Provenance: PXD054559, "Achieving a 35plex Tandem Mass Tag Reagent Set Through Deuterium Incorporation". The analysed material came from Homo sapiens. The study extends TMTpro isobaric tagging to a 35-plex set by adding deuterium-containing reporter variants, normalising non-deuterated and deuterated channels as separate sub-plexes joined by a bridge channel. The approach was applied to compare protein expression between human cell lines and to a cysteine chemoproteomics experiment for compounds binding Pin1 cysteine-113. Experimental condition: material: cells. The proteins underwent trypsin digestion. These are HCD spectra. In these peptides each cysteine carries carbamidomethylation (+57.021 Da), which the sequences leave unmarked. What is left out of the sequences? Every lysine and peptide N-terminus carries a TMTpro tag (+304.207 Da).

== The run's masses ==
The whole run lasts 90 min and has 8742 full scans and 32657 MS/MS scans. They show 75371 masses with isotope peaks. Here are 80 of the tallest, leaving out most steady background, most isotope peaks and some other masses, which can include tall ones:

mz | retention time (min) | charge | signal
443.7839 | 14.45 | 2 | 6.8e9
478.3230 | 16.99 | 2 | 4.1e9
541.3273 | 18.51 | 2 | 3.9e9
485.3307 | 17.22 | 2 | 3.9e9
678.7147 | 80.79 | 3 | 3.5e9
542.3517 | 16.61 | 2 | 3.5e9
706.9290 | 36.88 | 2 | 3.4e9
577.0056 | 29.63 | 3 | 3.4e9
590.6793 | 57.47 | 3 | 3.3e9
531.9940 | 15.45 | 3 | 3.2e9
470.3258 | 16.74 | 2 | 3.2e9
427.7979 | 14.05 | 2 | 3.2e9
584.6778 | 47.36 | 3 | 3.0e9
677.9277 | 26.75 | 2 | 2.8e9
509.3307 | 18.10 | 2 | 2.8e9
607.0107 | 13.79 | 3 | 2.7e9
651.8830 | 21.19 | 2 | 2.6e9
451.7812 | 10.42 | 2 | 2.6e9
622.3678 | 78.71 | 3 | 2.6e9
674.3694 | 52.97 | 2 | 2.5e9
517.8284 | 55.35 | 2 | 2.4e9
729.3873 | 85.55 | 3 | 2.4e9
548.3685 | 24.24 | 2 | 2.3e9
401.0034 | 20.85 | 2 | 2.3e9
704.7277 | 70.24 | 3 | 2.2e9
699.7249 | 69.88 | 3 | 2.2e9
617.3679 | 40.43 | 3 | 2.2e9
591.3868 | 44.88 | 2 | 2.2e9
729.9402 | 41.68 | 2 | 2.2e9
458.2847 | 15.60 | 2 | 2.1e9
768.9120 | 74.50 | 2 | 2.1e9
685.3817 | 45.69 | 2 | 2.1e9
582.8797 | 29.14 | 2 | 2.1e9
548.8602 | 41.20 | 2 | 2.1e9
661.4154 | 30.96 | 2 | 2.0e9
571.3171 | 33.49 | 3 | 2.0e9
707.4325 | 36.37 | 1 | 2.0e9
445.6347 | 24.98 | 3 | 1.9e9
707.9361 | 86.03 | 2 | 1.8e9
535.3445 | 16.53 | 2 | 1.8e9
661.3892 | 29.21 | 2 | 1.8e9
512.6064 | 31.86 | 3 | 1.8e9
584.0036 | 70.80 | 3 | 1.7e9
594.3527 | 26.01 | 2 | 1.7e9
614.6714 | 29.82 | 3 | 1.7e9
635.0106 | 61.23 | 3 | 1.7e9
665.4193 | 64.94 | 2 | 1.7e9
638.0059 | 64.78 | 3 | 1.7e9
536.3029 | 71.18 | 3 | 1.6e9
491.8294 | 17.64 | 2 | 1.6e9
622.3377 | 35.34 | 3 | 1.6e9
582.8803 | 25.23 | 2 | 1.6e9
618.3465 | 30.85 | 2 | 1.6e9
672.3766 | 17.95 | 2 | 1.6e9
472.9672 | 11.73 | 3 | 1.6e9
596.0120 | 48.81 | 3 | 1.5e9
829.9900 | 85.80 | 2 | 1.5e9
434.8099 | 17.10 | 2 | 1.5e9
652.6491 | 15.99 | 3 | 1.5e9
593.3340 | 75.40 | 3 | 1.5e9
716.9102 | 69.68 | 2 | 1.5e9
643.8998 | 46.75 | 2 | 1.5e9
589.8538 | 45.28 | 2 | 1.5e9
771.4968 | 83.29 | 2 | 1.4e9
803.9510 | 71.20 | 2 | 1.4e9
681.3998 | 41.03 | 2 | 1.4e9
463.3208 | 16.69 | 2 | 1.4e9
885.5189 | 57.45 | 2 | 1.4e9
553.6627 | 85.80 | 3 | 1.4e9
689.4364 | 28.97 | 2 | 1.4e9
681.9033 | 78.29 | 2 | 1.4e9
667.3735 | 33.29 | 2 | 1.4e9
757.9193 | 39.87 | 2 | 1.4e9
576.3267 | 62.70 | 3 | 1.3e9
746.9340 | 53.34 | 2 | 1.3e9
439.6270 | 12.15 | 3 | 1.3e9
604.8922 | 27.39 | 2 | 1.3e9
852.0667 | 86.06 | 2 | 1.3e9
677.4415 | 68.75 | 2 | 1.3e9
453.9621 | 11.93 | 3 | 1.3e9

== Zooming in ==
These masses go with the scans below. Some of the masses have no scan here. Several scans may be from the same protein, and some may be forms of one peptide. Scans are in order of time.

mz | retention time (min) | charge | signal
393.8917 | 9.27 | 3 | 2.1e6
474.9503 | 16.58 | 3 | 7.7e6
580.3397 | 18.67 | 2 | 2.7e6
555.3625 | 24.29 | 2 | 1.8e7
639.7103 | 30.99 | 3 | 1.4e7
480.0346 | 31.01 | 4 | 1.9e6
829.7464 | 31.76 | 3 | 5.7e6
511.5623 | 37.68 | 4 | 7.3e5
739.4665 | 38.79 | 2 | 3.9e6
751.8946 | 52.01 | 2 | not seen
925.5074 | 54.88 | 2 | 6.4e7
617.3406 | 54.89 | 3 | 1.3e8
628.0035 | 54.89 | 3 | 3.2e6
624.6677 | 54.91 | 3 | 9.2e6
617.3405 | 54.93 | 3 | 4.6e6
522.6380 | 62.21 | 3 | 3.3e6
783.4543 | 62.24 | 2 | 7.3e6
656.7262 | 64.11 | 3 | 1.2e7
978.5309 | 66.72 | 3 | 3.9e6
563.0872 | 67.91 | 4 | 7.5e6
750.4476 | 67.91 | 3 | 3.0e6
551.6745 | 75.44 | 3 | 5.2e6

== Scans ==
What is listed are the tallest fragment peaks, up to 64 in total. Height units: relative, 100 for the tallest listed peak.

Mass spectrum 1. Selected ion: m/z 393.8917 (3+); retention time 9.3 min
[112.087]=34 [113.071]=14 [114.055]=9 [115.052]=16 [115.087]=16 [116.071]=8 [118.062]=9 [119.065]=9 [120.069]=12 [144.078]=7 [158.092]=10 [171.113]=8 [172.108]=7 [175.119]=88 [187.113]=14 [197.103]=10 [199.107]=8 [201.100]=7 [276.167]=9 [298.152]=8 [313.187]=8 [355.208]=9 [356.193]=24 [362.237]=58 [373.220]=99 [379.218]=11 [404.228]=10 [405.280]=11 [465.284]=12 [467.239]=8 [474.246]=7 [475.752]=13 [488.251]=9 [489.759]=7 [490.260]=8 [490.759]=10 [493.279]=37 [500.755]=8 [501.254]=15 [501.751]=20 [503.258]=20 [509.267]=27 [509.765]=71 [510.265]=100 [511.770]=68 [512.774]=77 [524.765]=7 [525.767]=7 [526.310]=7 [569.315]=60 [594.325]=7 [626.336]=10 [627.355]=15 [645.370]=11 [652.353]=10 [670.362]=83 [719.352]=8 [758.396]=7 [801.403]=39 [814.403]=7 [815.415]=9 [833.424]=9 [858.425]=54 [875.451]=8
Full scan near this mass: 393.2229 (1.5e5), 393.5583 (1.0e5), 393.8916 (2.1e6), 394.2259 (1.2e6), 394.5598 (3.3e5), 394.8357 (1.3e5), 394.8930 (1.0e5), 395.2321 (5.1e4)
Fragment assignments: 112.087 = imm R-NH3; 158.092 = y1-NH3; 175.119 = y1; 187.113 = y3^2; 276.167 = y2; 355.208 = y3-H2O; 356.193 = y3-NH3; 362.237 = b1; 373.220 = y3; 404.228 = b5^2; 465.284 = a2; 493.279 = b2; 569.315 = y5-NH3; 594.325 = b3; 670.362 = y6-NH3; 801.403 = y7-NH3
Likeliest peptide: GMTGRPTR 0.99
Protein: Cytosol aminopeptidase (LAP3, P28838)

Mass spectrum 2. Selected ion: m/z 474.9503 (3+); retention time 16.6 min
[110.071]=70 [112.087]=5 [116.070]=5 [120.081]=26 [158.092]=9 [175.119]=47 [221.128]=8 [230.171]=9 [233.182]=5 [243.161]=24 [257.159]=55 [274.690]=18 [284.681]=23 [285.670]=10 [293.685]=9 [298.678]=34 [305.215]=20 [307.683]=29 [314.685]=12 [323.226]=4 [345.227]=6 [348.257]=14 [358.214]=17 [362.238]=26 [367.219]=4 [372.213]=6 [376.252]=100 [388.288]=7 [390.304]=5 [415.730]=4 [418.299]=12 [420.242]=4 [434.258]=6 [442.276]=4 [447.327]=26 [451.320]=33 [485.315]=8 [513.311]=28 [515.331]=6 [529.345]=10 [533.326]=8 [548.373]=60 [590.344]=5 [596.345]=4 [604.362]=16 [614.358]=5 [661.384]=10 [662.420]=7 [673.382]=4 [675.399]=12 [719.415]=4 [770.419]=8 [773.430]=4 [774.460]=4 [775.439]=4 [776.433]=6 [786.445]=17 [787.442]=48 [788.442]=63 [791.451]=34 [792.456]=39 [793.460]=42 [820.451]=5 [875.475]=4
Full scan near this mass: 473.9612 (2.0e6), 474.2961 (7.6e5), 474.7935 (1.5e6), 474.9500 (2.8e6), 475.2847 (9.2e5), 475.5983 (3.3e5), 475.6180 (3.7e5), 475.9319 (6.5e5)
Fragment assignments: 110.071 = imm H; 120.081 = imm F; 257.159 = b2^2; 274.690 = y2^2; 298.678 = b3-H2O^2; 305.215 = cleaved tag; 307.683 = b3^2; 348.257 = a1; 372.213 = b4-H2O^2; 376.252 = b1; 451.320 = y1; 485.315 = a2; 513.311 = b2; 548.373 = y2; 596.345 = b3-H2O; 614.358 = b3; 662.420 = y3; 792.456 = y4-NH3; 875.475 = b5
Likeliest peptide: AHTFNPK 0.95
Protein: Cytosol aminopeptidase (LAP3, P28838)

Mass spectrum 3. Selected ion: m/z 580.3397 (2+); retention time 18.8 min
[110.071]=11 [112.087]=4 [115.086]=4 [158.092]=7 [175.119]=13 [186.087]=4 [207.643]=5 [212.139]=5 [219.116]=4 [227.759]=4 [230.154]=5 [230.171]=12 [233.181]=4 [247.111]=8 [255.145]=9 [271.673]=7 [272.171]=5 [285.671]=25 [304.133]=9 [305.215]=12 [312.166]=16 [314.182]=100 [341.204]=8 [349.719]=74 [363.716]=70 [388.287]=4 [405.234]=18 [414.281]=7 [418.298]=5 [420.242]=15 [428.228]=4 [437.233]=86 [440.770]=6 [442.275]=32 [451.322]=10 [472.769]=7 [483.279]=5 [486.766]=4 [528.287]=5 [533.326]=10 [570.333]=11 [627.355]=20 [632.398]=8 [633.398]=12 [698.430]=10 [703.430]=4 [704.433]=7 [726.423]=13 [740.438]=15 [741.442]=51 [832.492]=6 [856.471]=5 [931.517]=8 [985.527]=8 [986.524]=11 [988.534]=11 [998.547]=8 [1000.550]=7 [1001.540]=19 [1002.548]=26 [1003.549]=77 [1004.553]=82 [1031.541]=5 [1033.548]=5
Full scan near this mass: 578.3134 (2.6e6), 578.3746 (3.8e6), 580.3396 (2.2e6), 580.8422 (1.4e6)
Fragment assignments: 112.087 = imm R-NH3; 158.092 = y1-NH3; 175.119 = y1; 255.145 = y2-NH3; 272.171 = y2; 305.215 = cleaved tag; 312.166 = y3-NH3; 314.182 = y6^2; 420.242 = b1; 528.287 = y5; 533.326 = b2; 627.355 = y6; 632.398 = b3; 703.430 = b4; 740.438 = y7
Likeliest peptide: DLVAQGPR 0.99
Protein: Cytoplasmic dynein 2 heavy chain 1 (DYNC2H1, Q8NCM8)

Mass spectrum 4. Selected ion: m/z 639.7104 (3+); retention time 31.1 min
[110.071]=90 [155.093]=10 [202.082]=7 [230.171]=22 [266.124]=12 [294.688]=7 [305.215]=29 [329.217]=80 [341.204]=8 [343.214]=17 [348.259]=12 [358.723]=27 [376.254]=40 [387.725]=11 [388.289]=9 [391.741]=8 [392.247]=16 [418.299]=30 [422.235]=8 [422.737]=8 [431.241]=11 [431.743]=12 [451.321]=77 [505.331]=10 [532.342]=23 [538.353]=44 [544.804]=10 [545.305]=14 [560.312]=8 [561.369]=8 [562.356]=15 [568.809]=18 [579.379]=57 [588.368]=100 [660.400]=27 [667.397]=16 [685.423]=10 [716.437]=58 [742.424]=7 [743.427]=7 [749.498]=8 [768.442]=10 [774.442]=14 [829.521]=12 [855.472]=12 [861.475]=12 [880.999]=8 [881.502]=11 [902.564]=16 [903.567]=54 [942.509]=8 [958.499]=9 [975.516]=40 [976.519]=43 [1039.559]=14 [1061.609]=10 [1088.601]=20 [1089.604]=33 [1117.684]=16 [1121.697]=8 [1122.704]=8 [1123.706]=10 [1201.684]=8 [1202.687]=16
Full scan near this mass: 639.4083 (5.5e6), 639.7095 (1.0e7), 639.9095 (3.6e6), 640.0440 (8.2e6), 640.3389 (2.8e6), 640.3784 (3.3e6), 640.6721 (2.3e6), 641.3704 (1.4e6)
Fragment assignments: 110.071 = imm H; 305.215 = cleaved tag; 358.723 = y3^2; 418.299 = b1; 451.321 = y1; 532.342 = b2; 561.369 = y2-H2O; 562.356 = y2-NH3; 579.379 = y2; 660.400 = b3; 716.437 = y3; 774.442 = b4; 829.521 = y4; 861.475 = b5; 958.499 = b6-NH3; 975.516 = b6; 976.519 = b6 M+1; 1088.601 = b7; 1201.684 = b8
Likeliest peptide: LNQNSNLIHQK 0.99
Protein: Cytoplasmic dynein 2 heavy chain 1 (DYNC2H1, Q8NCM8)

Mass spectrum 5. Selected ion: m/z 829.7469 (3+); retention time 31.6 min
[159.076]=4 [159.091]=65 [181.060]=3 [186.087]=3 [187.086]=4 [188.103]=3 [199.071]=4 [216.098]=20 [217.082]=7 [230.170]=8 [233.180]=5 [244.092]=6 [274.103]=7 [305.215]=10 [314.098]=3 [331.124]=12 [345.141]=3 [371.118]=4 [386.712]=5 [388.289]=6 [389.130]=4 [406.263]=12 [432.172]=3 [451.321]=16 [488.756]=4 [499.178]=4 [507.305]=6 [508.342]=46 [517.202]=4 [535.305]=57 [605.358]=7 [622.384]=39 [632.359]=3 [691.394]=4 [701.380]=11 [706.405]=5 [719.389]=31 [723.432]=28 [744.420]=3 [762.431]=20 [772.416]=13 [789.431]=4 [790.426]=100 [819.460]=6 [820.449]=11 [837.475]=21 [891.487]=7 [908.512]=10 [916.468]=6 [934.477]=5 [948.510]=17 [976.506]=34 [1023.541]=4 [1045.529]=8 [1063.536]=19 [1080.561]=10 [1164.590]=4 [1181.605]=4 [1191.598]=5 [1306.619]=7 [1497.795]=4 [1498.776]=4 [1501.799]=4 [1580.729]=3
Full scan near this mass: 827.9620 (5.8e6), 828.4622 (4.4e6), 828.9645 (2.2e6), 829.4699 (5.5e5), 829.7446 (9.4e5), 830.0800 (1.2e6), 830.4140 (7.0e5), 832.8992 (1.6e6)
Fragment assignments: 159.076 = internal-SA; 159.091 = imm W; 186.087 = internal-AN; 188.103 = internal-SQ-CO; 199.071 = internal-DT-H2O; 216.098 = internal-SQ; 217.082 = internal-DT; 244.092 = internal-QD; 274.103 = internal-DTG; 305.215 = cleaved tag; 331.124 = internal-SQD; 345.141 = internal-QDT; 389.130 = internal-DTGD; 406.263 = b1; 432.172 = internal-SQDT; 451.321 = y1; 507.305 = a2; 508.342 = y2; 517.202 = internal-WSQD; 535.305 = b2; 605.358 = y3-NH3; 622.384 = y3; 632.359 = b3; 691.394 = a4; 701.380 = b4-H2O; 706.405 = y4-NH3; 719.389 = b4; 723.432 = y4; 762.431 = a5; 772.416 = b5-H2O; 790.426 = b5; 819.460 = y5-H2O; 820.449 = y5-NH3; 837.475 = y5; 891.487 = y6-NH3; 908.512 = y6; 948.510 = a6; 976.506 = b6; 1023.541 = y7; 1045.529 = b7-H2O; 1063.536 = b7; 1080.561 = y8; 1164.590 = y9-NH3; 1181.605 = y9; 1191.598 = b8; 1306.619 = b9
Likeliest peptide: TEPSAWSQDTGDANTNGK 0.99
Protein: Protein LYRIC (MTDH, Q86UE4)

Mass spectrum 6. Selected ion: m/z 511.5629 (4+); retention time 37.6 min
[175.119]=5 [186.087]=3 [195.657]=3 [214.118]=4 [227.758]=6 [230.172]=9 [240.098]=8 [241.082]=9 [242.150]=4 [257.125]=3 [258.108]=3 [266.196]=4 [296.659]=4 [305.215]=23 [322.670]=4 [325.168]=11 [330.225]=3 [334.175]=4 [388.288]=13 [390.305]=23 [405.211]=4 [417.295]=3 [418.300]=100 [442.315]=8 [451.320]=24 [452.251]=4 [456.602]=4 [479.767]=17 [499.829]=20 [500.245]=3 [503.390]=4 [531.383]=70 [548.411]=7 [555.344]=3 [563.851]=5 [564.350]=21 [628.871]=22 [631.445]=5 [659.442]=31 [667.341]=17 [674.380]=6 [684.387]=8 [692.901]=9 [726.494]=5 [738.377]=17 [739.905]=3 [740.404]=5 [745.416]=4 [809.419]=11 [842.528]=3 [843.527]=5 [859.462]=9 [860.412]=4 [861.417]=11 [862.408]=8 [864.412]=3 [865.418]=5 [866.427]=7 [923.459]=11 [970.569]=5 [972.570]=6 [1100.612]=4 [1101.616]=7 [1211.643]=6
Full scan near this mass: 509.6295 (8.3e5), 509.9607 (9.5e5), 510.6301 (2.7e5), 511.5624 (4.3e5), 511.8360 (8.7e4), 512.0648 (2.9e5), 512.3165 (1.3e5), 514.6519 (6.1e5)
Fragment assignments: 240.098 = internal-QE-H2O; 242.150 = internal-LQ; 257.125 = internal-QQ; 258.108 = internal-QE; 305.215 = cleaved tag; 390.305 = a1; 418.300 = b1; 442.315 = y2^2; 451.320 = y1; 499.829 = y3^2; 503.390 = a2; 531.383 = b2; 555.344 = y4-H2O^2; 564.350 = y4^2; 628.871 = y5^2; 631.445 = a3; 659.442 = b3; 684.387 = y6-NH3^2; 692.901 = y6^2
Likeliest peptide: LLQQEEDKK 0.99
Protein: Cytoplasmic dynein 2 heavy chain 1 (DYNC2H1, Q8NCM8)

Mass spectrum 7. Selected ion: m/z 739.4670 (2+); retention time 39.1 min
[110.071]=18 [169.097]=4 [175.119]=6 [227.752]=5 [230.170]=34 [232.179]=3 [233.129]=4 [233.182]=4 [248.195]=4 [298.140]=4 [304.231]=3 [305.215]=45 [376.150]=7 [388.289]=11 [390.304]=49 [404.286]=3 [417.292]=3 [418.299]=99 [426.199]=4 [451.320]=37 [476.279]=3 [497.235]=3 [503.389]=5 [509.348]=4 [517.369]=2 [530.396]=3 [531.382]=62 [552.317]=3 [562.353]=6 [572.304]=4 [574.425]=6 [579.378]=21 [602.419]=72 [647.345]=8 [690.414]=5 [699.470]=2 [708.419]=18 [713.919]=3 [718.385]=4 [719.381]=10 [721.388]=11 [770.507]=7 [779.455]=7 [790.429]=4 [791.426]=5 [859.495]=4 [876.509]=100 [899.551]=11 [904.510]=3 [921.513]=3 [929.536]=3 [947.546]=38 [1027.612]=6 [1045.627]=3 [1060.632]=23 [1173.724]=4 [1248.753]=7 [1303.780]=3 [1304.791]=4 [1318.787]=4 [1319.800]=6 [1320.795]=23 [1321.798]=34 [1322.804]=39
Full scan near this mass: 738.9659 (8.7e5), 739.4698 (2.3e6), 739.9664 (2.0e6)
Fragment assignments: 169.097 = internal-AP; 298.140 = internal-PAE; 305.215 = cleaved tag; 390.304 = a1; 418.299 = b1; 426.199 = internal-PAEQ; 451.320 = y1; 503.389 = a2; 531.382 = b2; 562.353 = y2-NH3; 574.425 = a3; 579.378 = y2; 602.419 = b3; 690.414 = y3-H2O; 699.470 = b4; 708.419 = y3; 770.507 = b5; 779.455 = y4; 876.509 = y5; 899.551 = b6; 929.536 = y6-H2O; 947.546 = y6; 1027.612 = b7; 1060.632 = y7
Likeliest peptide: IIAPAEQK 0.99
Protein: Cytoplasmic dynein 2 heavy chain 1 (DYNC2H1, Q8NCM8)

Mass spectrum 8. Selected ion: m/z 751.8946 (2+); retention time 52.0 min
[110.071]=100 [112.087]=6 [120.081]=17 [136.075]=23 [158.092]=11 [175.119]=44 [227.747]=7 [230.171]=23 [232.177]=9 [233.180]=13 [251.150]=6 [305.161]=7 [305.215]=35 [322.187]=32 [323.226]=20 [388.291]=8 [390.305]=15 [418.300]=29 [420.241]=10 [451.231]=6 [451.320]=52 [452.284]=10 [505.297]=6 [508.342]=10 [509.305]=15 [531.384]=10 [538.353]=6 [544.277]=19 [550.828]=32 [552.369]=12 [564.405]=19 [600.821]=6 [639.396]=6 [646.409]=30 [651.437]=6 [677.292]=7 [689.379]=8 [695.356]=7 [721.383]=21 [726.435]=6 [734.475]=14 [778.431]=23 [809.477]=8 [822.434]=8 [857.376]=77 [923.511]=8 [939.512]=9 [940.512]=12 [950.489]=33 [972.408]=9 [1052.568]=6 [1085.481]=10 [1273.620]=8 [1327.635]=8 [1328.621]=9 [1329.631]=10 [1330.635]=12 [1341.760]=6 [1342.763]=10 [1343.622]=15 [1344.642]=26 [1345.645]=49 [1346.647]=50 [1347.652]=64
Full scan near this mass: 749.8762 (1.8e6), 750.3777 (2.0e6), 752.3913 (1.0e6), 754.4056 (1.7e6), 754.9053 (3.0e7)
Fragment assignments: 112.087 = imm R-NH3; 120.081 = imm F; 136.075 = imm Y; 158.092 = y1-NH3; 175.119 = y1; 305.161 = y2-NH3; 305.215 = cleaved tag; 322.187 = y2; 390.305 = a1; 418.300 = b1; 451.231 = y3; 531.384 = b2; 646.409 = b3; 677.292 = y5-NH3; 809.477 = b4; 857.376 = y6; 923.511 = b5; 972.408 = y7; 1052.568 = b6; 1085.481 = y8
Likeliest peptide: IIDYNEEFR 0.99
Protein: Cytoplasmic dynein 2 heavy chain 1 (DYNC2H1, Q8NCM8)

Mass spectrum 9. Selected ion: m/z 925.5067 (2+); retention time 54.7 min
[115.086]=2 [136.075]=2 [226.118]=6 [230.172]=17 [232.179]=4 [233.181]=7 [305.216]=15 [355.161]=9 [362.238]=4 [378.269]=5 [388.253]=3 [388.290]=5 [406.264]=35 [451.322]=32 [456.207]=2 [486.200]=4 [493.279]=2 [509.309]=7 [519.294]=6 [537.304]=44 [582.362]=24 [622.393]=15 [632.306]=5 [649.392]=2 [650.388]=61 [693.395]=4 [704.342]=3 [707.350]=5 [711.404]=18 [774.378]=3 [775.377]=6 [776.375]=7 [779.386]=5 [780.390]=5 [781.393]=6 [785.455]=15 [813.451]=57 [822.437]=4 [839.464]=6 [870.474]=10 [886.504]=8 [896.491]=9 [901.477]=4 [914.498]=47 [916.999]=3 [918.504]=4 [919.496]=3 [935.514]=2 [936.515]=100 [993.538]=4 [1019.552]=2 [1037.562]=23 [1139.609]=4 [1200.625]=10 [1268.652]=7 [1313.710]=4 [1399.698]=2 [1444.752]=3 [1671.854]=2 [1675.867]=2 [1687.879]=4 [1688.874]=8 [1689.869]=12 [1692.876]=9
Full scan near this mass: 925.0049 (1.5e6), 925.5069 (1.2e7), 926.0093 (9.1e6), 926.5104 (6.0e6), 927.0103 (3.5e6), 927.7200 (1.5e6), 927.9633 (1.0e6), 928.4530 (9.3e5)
Fragment assignments: 136.075 = imm Y; 226.118 = internal-PQ; 305.216 = cleaved tag; 355.161 = internal-PQE; 378.269 = a1; 406.264 = b1; 451.322 = y1; 456.207 = internal-TPQE; 486.200 = internal-PQEM; 509.309 = a2; 537.304 = b2; 582.362 = y2; 622.393 = a3; 650.388 = b3; 693.395 = y3-H2O; 711.404 = y3; 785.455 = a4; 813.451 = b4; 822.437 = y4-NH3; 839.464 = y4; 886.504 = a5; 896.491 = b5-H2O; 914.498 = b5; 916.999 = precursor-NH3^2; 918.504 = y5-H2O; 919.496 = y5-NH3; 936.515 = y5; 993.538 = b6-H2O; 1019.552 = y6-H2O; 1037.562 = y6; 1139.609 = b7; 1200.625 = y7; 1268.652 = b8; 1313.710 = y8; 1399.698 = b9; 1444.752 = y9
Likeliest peptide: TMLYTPQEMK 0.99
Protein: RuvB-like 1 (RUVBL1, Q9Y265)

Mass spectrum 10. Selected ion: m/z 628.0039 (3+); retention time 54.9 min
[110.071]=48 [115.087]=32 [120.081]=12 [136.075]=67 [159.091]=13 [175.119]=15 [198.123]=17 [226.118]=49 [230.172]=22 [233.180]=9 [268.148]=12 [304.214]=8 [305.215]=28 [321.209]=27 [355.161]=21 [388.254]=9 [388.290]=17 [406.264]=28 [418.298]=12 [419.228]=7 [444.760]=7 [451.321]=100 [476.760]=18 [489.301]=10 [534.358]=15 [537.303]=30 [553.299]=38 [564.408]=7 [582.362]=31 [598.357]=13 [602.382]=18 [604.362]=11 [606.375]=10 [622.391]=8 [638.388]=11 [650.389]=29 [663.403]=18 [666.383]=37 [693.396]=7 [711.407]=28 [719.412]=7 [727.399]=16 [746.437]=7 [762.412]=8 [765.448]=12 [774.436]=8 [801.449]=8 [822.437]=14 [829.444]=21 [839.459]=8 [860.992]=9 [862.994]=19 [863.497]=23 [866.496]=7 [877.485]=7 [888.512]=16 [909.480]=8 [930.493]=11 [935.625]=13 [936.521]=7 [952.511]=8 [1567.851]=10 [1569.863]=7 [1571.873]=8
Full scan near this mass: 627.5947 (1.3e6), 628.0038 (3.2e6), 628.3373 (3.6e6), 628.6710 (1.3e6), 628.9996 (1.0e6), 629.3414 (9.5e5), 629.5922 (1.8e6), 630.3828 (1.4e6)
Fragment assignments: 136.075 = imm Y; 305.215 = cleaved tag; 355.161 = internal-PQE; 406.264 = b1; 419.228 = y4-H2O^2; 444.760 = y5-CH4SO^2; 451.321 = y1; 476.760 = y5^2; 489.301 = b2-CH4SO; 534.358 = y2-CH4SO; 553.299 = b2; 598.357 = y2; 602.382 = b3-CH4SO; 638.388 = a3; 663.403 = y3-CH4SO; 666.383 = b3; 727.399 = y3; 765.448 = b4-CH4SO; 801.449 = a4; 829.444 = b4; 866.496 = b5-CH4SO; 888.512 = y5-CH4SO; 930.493 = b5; 952.511 = y5
Likeliest peptide: TM(ox)LYTPQEM(ox)K 0.60; TM(ox)LYTP(ox)QEMK 0.40
Same sequence; the site is what is uncertain.
Protein: RuvB-like 1 (RUVBL1, Q9Y265)

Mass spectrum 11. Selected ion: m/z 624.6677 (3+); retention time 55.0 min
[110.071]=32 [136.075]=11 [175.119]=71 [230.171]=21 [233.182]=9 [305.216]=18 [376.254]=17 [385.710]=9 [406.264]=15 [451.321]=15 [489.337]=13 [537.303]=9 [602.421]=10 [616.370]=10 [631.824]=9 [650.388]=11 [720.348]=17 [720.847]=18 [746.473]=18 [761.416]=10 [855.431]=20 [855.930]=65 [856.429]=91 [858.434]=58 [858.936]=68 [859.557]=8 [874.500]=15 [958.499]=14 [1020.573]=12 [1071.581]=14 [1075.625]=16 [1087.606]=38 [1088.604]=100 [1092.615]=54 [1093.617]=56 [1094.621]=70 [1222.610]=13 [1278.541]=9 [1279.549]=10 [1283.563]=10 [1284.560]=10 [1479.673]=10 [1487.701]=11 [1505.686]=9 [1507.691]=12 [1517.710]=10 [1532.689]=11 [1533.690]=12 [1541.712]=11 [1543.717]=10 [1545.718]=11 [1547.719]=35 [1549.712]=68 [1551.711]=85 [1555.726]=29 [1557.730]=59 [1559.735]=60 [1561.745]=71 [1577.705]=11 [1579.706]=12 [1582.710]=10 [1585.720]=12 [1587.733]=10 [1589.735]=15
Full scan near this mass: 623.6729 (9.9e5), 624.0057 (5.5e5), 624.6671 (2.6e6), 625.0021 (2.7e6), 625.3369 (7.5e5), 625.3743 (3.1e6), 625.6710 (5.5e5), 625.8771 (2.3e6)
Fragment assignments: 136.075 = imm Y; 305.216 = cleaved tag; 406.264 = b1; 451.321 = y1; 537.303 = b2; 650.388 = b3; 958.499 = y5; 1222.610 = y7
Likeliest peptide: TMLYTPQEMK + a sodium ion in place of a proton (+21.982 Da) (site open) 0.30
Protein: RuvB-like 1 (RUVBL1, Q9Y265), if the peptide is right

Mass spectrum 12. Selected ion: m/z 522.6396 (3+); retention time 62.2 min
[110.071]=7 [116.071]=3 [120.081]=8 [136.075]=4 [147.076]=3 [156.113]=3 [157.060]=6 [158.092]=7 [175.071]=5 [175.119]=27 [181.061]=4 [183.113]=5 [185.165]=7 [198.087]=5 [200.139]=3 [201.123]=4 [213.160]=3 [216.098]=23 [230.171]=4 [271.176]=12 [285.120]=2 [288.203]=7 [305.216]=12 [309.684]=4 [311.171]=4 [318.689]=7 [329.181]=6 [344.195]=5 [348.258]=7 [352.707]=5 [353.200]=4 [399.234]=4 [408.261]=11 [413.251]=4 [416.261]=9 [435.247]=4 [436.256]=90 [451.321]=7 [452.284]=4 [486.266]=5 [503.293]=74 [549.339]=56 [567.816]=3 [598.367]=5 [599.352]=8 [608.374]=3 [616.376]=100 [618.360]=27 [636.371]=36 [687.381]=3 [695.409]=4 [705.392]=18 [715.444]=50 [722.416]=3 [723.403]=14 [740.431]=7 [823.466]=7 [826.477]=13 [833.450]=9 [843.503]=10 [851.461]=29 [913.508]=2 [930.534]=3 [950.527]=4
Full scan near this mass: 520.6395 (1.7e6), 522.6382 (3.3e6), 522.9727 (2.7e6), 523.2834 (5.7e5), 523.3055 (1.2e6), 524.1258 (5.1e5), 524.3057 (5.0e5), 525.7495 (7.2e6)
Fragment assignments: 147.076 = internal-SS-CO; 157.060 = internal-SS-H2O; 158.092 = y1-NH3; 175.071 = internal-SS; 175.119 = y1; 183.113 = internal-IS-H2O; 185.165 = internal-VI-CO; 198.087 = internal-SQ-H2O; 201.123 = internal-IS; 213.160 = internal-VI; 216.098 = internal-SQ; 271.176 = y2-NH3; 288.203 = y2; 305.216 = cleaved tag; 311.171 = internal-ISQ-H2O; 329.181 = internal-ISQ; 399.234 = y3-NH3; 408.261 = a1; 413.251 = y7-H2O^2; 416.261 = y3; 436.256 = b1; 486.266 = y4-NH3; 503.293 = y4; 549.339 = b2; 598.367 = y5-H2O; 599.352 = y5-NH3; 608.374 = a3; 616.376 = y5; 618.360 = b3-H2O; 636.371 = b3; 695.409 = a4; 705.392 = b4-H2O; 715.444 = y6; 723.403 = b4; 823.466 = a5; 826.477 = y7-NH3; 833.450 = b5-H2O; 843.503 = y7; 851.461 = b5; 913.508 = y8-NH3; 930.534 = y8; 950.527 = b6
Likeliest peptide: MISSQVISQLR 0.99
Protein: Cytoplasmic dynein 2 heavy chain 1 (DYNC2H1, Q8NCM8)

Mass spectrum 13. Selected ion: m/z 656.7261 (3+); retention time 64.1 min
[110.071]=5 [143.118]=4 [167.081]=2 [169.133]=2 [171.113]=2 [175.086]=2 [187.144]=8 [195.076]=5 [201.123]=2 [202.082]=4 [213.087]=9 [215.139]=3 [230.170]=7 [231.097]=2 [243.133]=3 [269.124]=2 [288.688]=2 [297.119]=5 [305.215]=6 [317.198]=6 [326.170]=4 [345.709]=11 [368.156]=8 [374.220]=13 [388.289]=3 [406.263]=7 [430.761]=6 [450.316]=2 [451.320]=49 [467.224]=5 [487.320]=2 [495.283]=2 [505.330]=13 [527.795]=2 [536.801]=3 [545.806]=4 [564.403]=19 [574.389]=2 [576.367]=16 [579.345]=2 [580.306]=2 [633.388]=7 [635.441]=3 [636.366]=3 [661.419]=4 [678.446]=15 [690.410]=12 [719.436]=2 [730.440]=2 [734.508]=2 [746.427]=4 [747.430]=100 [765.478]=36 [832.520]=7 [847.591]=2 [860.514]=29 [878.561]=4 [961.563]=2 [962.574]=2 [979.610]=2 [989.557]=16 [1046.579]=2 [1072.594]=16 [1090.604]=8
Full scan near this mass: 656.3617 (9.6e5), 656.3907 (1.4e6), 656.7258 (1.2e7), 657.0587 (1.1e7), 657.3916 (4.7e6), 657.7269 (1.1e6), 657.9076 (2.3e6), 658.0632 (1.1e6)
Fragment assignments: 143.118 = internal-VA-CO; 171.113 = internal-VA; 187.144 = internal-TI-CO; 201.123 = internal-IS; 202.082 = internal-SN; 213.087 = internal-ET-H2O; 215.139 = internal-TI; 231.097 = internal-ET; 243.133 = internal-LE; 305.215 = cleaved tag; 406.263 = b1; 451.320 = y1; 487.320 = b2-H2O; 505.330 = b2; 564.403 = y2; 576.367 = b3; 633.388 = b4; 661.419 = y3-NH3; 678.446 = y3; 690.410 = b5; 719.436 = a6; 747.430 = b6; 765.478 = y4; 832.520 = a7; 860.514 = b7; 878.561 = y5; 961.563 = a8; 962.574 = a8 M+1; 979.610 = y6; 989.557 = b8; 1072.594 = b9-H2O; 1090.604 = b9
Likeliest peptide: TVAGGGLETISNLK 0.99
Protein: Cytoplasmic dynein 2 heavy chain 1 (DYNC2H1, Q8NCM8)

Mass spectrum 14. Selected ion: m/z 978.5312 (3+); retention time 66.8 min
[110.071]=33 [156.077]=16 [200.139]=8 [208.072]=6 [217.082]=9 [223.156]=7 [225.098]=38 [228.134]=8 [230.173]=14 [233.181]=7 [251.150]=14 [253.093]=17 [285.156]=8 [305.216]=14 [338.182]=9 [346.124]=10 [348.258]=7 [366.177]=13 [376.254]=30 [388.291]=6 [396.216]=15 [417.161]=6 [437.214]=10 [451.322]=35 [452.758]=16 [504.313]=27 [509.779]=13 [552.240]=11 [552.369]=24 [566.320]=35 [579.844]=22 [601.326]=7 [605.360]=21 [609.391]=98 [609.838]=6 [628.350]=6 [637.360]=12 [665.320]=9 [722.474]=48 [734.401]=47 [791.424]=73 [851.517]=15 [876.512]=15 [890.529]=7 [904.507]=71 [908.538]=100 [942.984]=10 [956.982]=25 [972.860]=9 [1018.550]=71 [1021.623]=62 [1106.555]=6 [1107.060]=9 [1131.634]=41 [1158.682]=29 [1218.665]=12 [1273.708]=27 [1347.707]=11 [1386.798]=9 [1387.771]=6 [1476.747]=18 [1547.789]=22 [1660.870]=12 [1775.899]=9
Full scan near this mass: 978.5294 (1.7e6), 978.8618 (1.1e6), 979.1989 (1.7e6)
Fragment assignments: 110.071 = imm H; 200.139 = internal-IN-CO; 217.082 = internal-SE; 223.156 = internal-HL-CO; 225.098 = internal-N(deam)H-CO; 228.134 = internal-IN; 251.150 = internal-HL; 253.093 = internal-N(deam)H; 285.156 = internal-GIN; 305.216 = cleaved tag; 346.124 = internal-SEE; 348.258 = a1; 366.177 = internal-LN(deam)H; 376.254 = b1; 417.161 = internal-SEEA; 437.214 = internal-ALN(deam)H; 451.322 = y1; 504.313 = b2; 552.369 = y2; 579.844 = y8^2; 605.360 = b3; 609.391 = y3; 628.350 = y9-H2O^2; 637.360 = y9^2; 722.474 = y4; 734.401 = b4; 791.424 = b5; 851.517 = y5; 876.512 = a6; 890.529 = y6-H2O; 904.507 = b6; 908.538 = y6; 956.982 = b15^2; 972.860 = precursor-NH3^3; 1018.550 = b7; 1021.623 = y7; 1106.555 = b18^2; 1107.060 = b18^2 M+1; 1131.634 = b8; 1158.682 = y8; 1218.665 = b9; 1273.708 = y9; 1347.707 = b10; 1386.798 = y10; 1476.747 = b11; 1547.789 = b12; 1660.870 = b13; 1775.899 = b14
Likeliest peptide: AQTEGINISEEALN(deam)HLGEIGTK 0.99
Protein: RuvB-like 1 (RUVBL1, Q9Y265)

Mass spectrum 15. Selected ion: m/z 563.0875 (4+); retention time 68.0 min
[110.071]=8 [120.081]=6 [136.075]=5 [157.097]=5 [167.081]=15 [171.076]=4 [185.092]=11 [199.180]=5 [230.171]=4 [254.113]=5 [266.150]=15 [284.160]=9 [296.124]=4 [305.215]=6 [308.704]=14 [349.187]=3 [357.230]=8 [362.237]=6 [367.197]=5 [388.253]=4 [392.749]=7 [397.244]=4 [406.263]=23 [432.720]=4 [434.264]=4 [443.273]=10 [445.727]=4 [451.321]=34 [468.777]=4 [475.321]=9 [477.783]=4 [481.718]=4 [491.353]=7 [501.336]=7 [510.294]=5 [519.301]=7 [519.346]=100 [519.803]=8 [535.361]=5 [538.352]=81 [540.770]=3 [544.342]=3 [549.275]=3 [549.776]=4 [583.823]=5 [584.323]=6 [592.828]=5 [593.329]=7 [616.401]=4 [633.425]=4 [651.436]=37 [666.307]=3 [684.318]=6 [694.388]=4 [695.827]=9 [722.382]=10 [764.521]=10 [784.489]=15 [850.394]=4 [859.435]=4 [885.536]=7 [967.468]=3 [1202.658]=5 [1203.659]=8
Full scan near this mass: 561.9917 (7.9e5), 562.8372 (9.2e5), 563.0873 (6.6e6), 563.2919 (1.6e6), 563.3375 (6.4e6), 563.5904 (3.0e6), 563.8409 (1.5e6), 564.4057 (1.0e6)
Fragment assignments: 157.097 = internal-PS-CO; 167.081 = internal-PS-H2O; 185.092 = internal-PS; 266.150 = internal-PPA; 284.160 = internal-PSV; 305.215 = cleaved tag; 367.197 = internal-PPAT; 397.244 = internal-PSVI; 406.263 = b1; 451.321 = y1; 491.353 = a2; 501.336 = b2-H2O; 519.346 = b2; 538.352 = y2; 616.401 = b3; 633.425 = y3-H2O; 651.436 = y3; 764.521 = y4; 784.489 = b5; 885.536 = b6; 1202.658 = b9
Likeliest peptide: TLPPATSTEPSVILSK 0.99
Protein: Protein LYRIC (MTDH, Q86UE4)

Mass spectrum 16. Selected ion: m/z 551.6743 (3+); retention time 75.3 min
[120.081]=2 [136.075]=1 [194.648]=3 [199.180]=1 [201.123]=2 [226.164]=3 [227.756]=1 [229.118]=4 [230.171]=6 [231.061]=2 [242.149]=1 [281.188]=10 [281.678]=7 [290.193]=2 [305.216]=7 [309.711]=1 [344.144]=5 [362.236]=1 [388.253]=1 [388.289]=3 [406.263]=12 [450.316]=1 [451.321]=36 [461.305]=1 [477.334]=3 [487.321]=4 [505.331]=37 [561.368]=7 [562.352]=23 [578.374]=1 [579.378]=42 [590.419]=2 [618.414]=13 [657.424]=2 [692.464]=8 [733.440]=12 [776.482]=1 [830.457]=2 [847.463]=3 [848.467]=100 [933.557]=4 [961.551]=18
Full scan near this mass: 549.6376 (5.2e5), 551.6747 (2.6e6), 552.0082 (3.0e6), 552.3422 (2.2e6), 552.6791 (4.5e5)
Fragment assignments: 201.123 = internal-ID-CO; 226.164 = y1^2; 229.118 = internal-ID; 231.061 = internal-DD; 242.149 = internal-IQ; 281.678 = y2-NH3^2; 290.193 = y2^2; 305.216 = cleaved tag; 344.144 = internal-IDD; 406.263 = b1; 451.321 = y1; 477.334 = a2; 487.321 = b2-H2O; 505.331 = b2; 561.368 = y2-H2O; 562.352 = y2-NH3; 579.378 = y2; 590.419 = a3; 618.414 = b3; 692.464 = y3; 733.440 = b4; 830.457 = b5-H2O; 848.467 = b5; 933.557 = a6; 961.551 = b6
Likeliest peptide: TVIDDLIQK 0.99
Protein: Cytoplasmic dynein 2 heavy chain 1 (DYNC2H1, Q8NCM8)

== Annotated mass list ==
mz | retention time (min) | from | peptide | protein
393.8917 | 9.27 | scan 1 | GMTGRPTR | LAP3
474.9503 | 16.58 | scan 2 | AHTFNPK | LAP3
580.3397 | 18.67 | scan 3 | DLVAQGPR | DYNC2H1
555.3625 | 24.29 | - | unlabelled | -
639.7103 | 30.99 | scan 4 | LNQNSNLIHQK | DYNC2H1
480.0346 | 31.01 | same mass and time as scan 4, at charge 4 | LNQNSNLIHQK | DYNC2H1
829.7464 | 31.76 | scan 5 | TEPSAWSQDTGDANTNGK | MTDH
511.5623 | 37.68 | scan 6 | LLQQEEDKK | DYNC2H1
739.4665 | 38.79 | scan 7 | IIAPAEQK | DYNC2H1
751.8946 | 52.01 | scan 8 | IIDYNEEFR | DYNC2H1
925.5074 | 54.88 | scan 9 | TMLYTPQEMK | RUVBL1
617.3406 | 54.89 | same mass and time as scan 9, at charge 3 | TMLYTPQEMK | RUVBL1
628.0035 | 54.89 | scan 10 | TM(ox)LYTPQEM(ox)K (site uncertain) | RUVBL1
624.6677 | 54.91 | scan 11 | TMLYTPQEMK and a sodium ion in place of a proton (+21.982 Da), position not fixed by the fragments (only a guess) | RUVBL1, if the peptide is right
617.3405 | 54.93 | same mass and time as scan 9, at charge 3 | TMLYTPQEMK | RUVBL1
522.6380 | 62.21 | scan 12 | MISSQVISQLR | DYNC2H1
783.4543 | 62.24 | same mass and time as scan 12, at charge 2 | MISSQVISQLR | DYNC2H1
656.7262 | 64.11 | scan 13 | TVAGGGLETISNLK | DYNC2H1
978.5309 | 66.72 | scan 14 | AQTEGINISEEALN(deam)HLGEIGTK | RUVBL1
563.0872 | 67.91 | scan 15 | TLPPATSTEPSVILSK | MTDH
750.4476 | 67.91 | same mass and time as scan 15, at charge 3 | TLPPATSTEPSVILSK | MTDH
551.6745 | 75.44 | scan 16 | TVIDDLIQK | DYNC2H1

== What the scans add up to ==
- Scans 1 and 2: 2 peptides of Cytosol aminopeptidase (LAP3, P28838). These scans cover residues 378-384 and 498-505 of its 519 residues.
- Scans 3, 4, 6, 7, 8, 12, 13 and 16: 8 peptides of Cytoplasmic dynein 2 heavy chain 1 (DYNC2H1, Q8NCM8). These scans cover residues 391-398, 917-925, 999-1012, 3343-3350, 3359-3367, 3422-3430, 4009-4019 and 4050-4060 of its 4307 residues.
- Scans 5 and 15: 2 peptides of Protein LYRIC (MTDH, Q86UE4). These scans cover residues 317-334 and 511-526 of its 582 residues.
- Scans 9, 10 and 14: 2 peptides of RuvB-like 1 (RUVBL1, Q9Y265). These scans cover residues 363-372 and 379-400 of its 456 residues. Scan 11 may belong here too.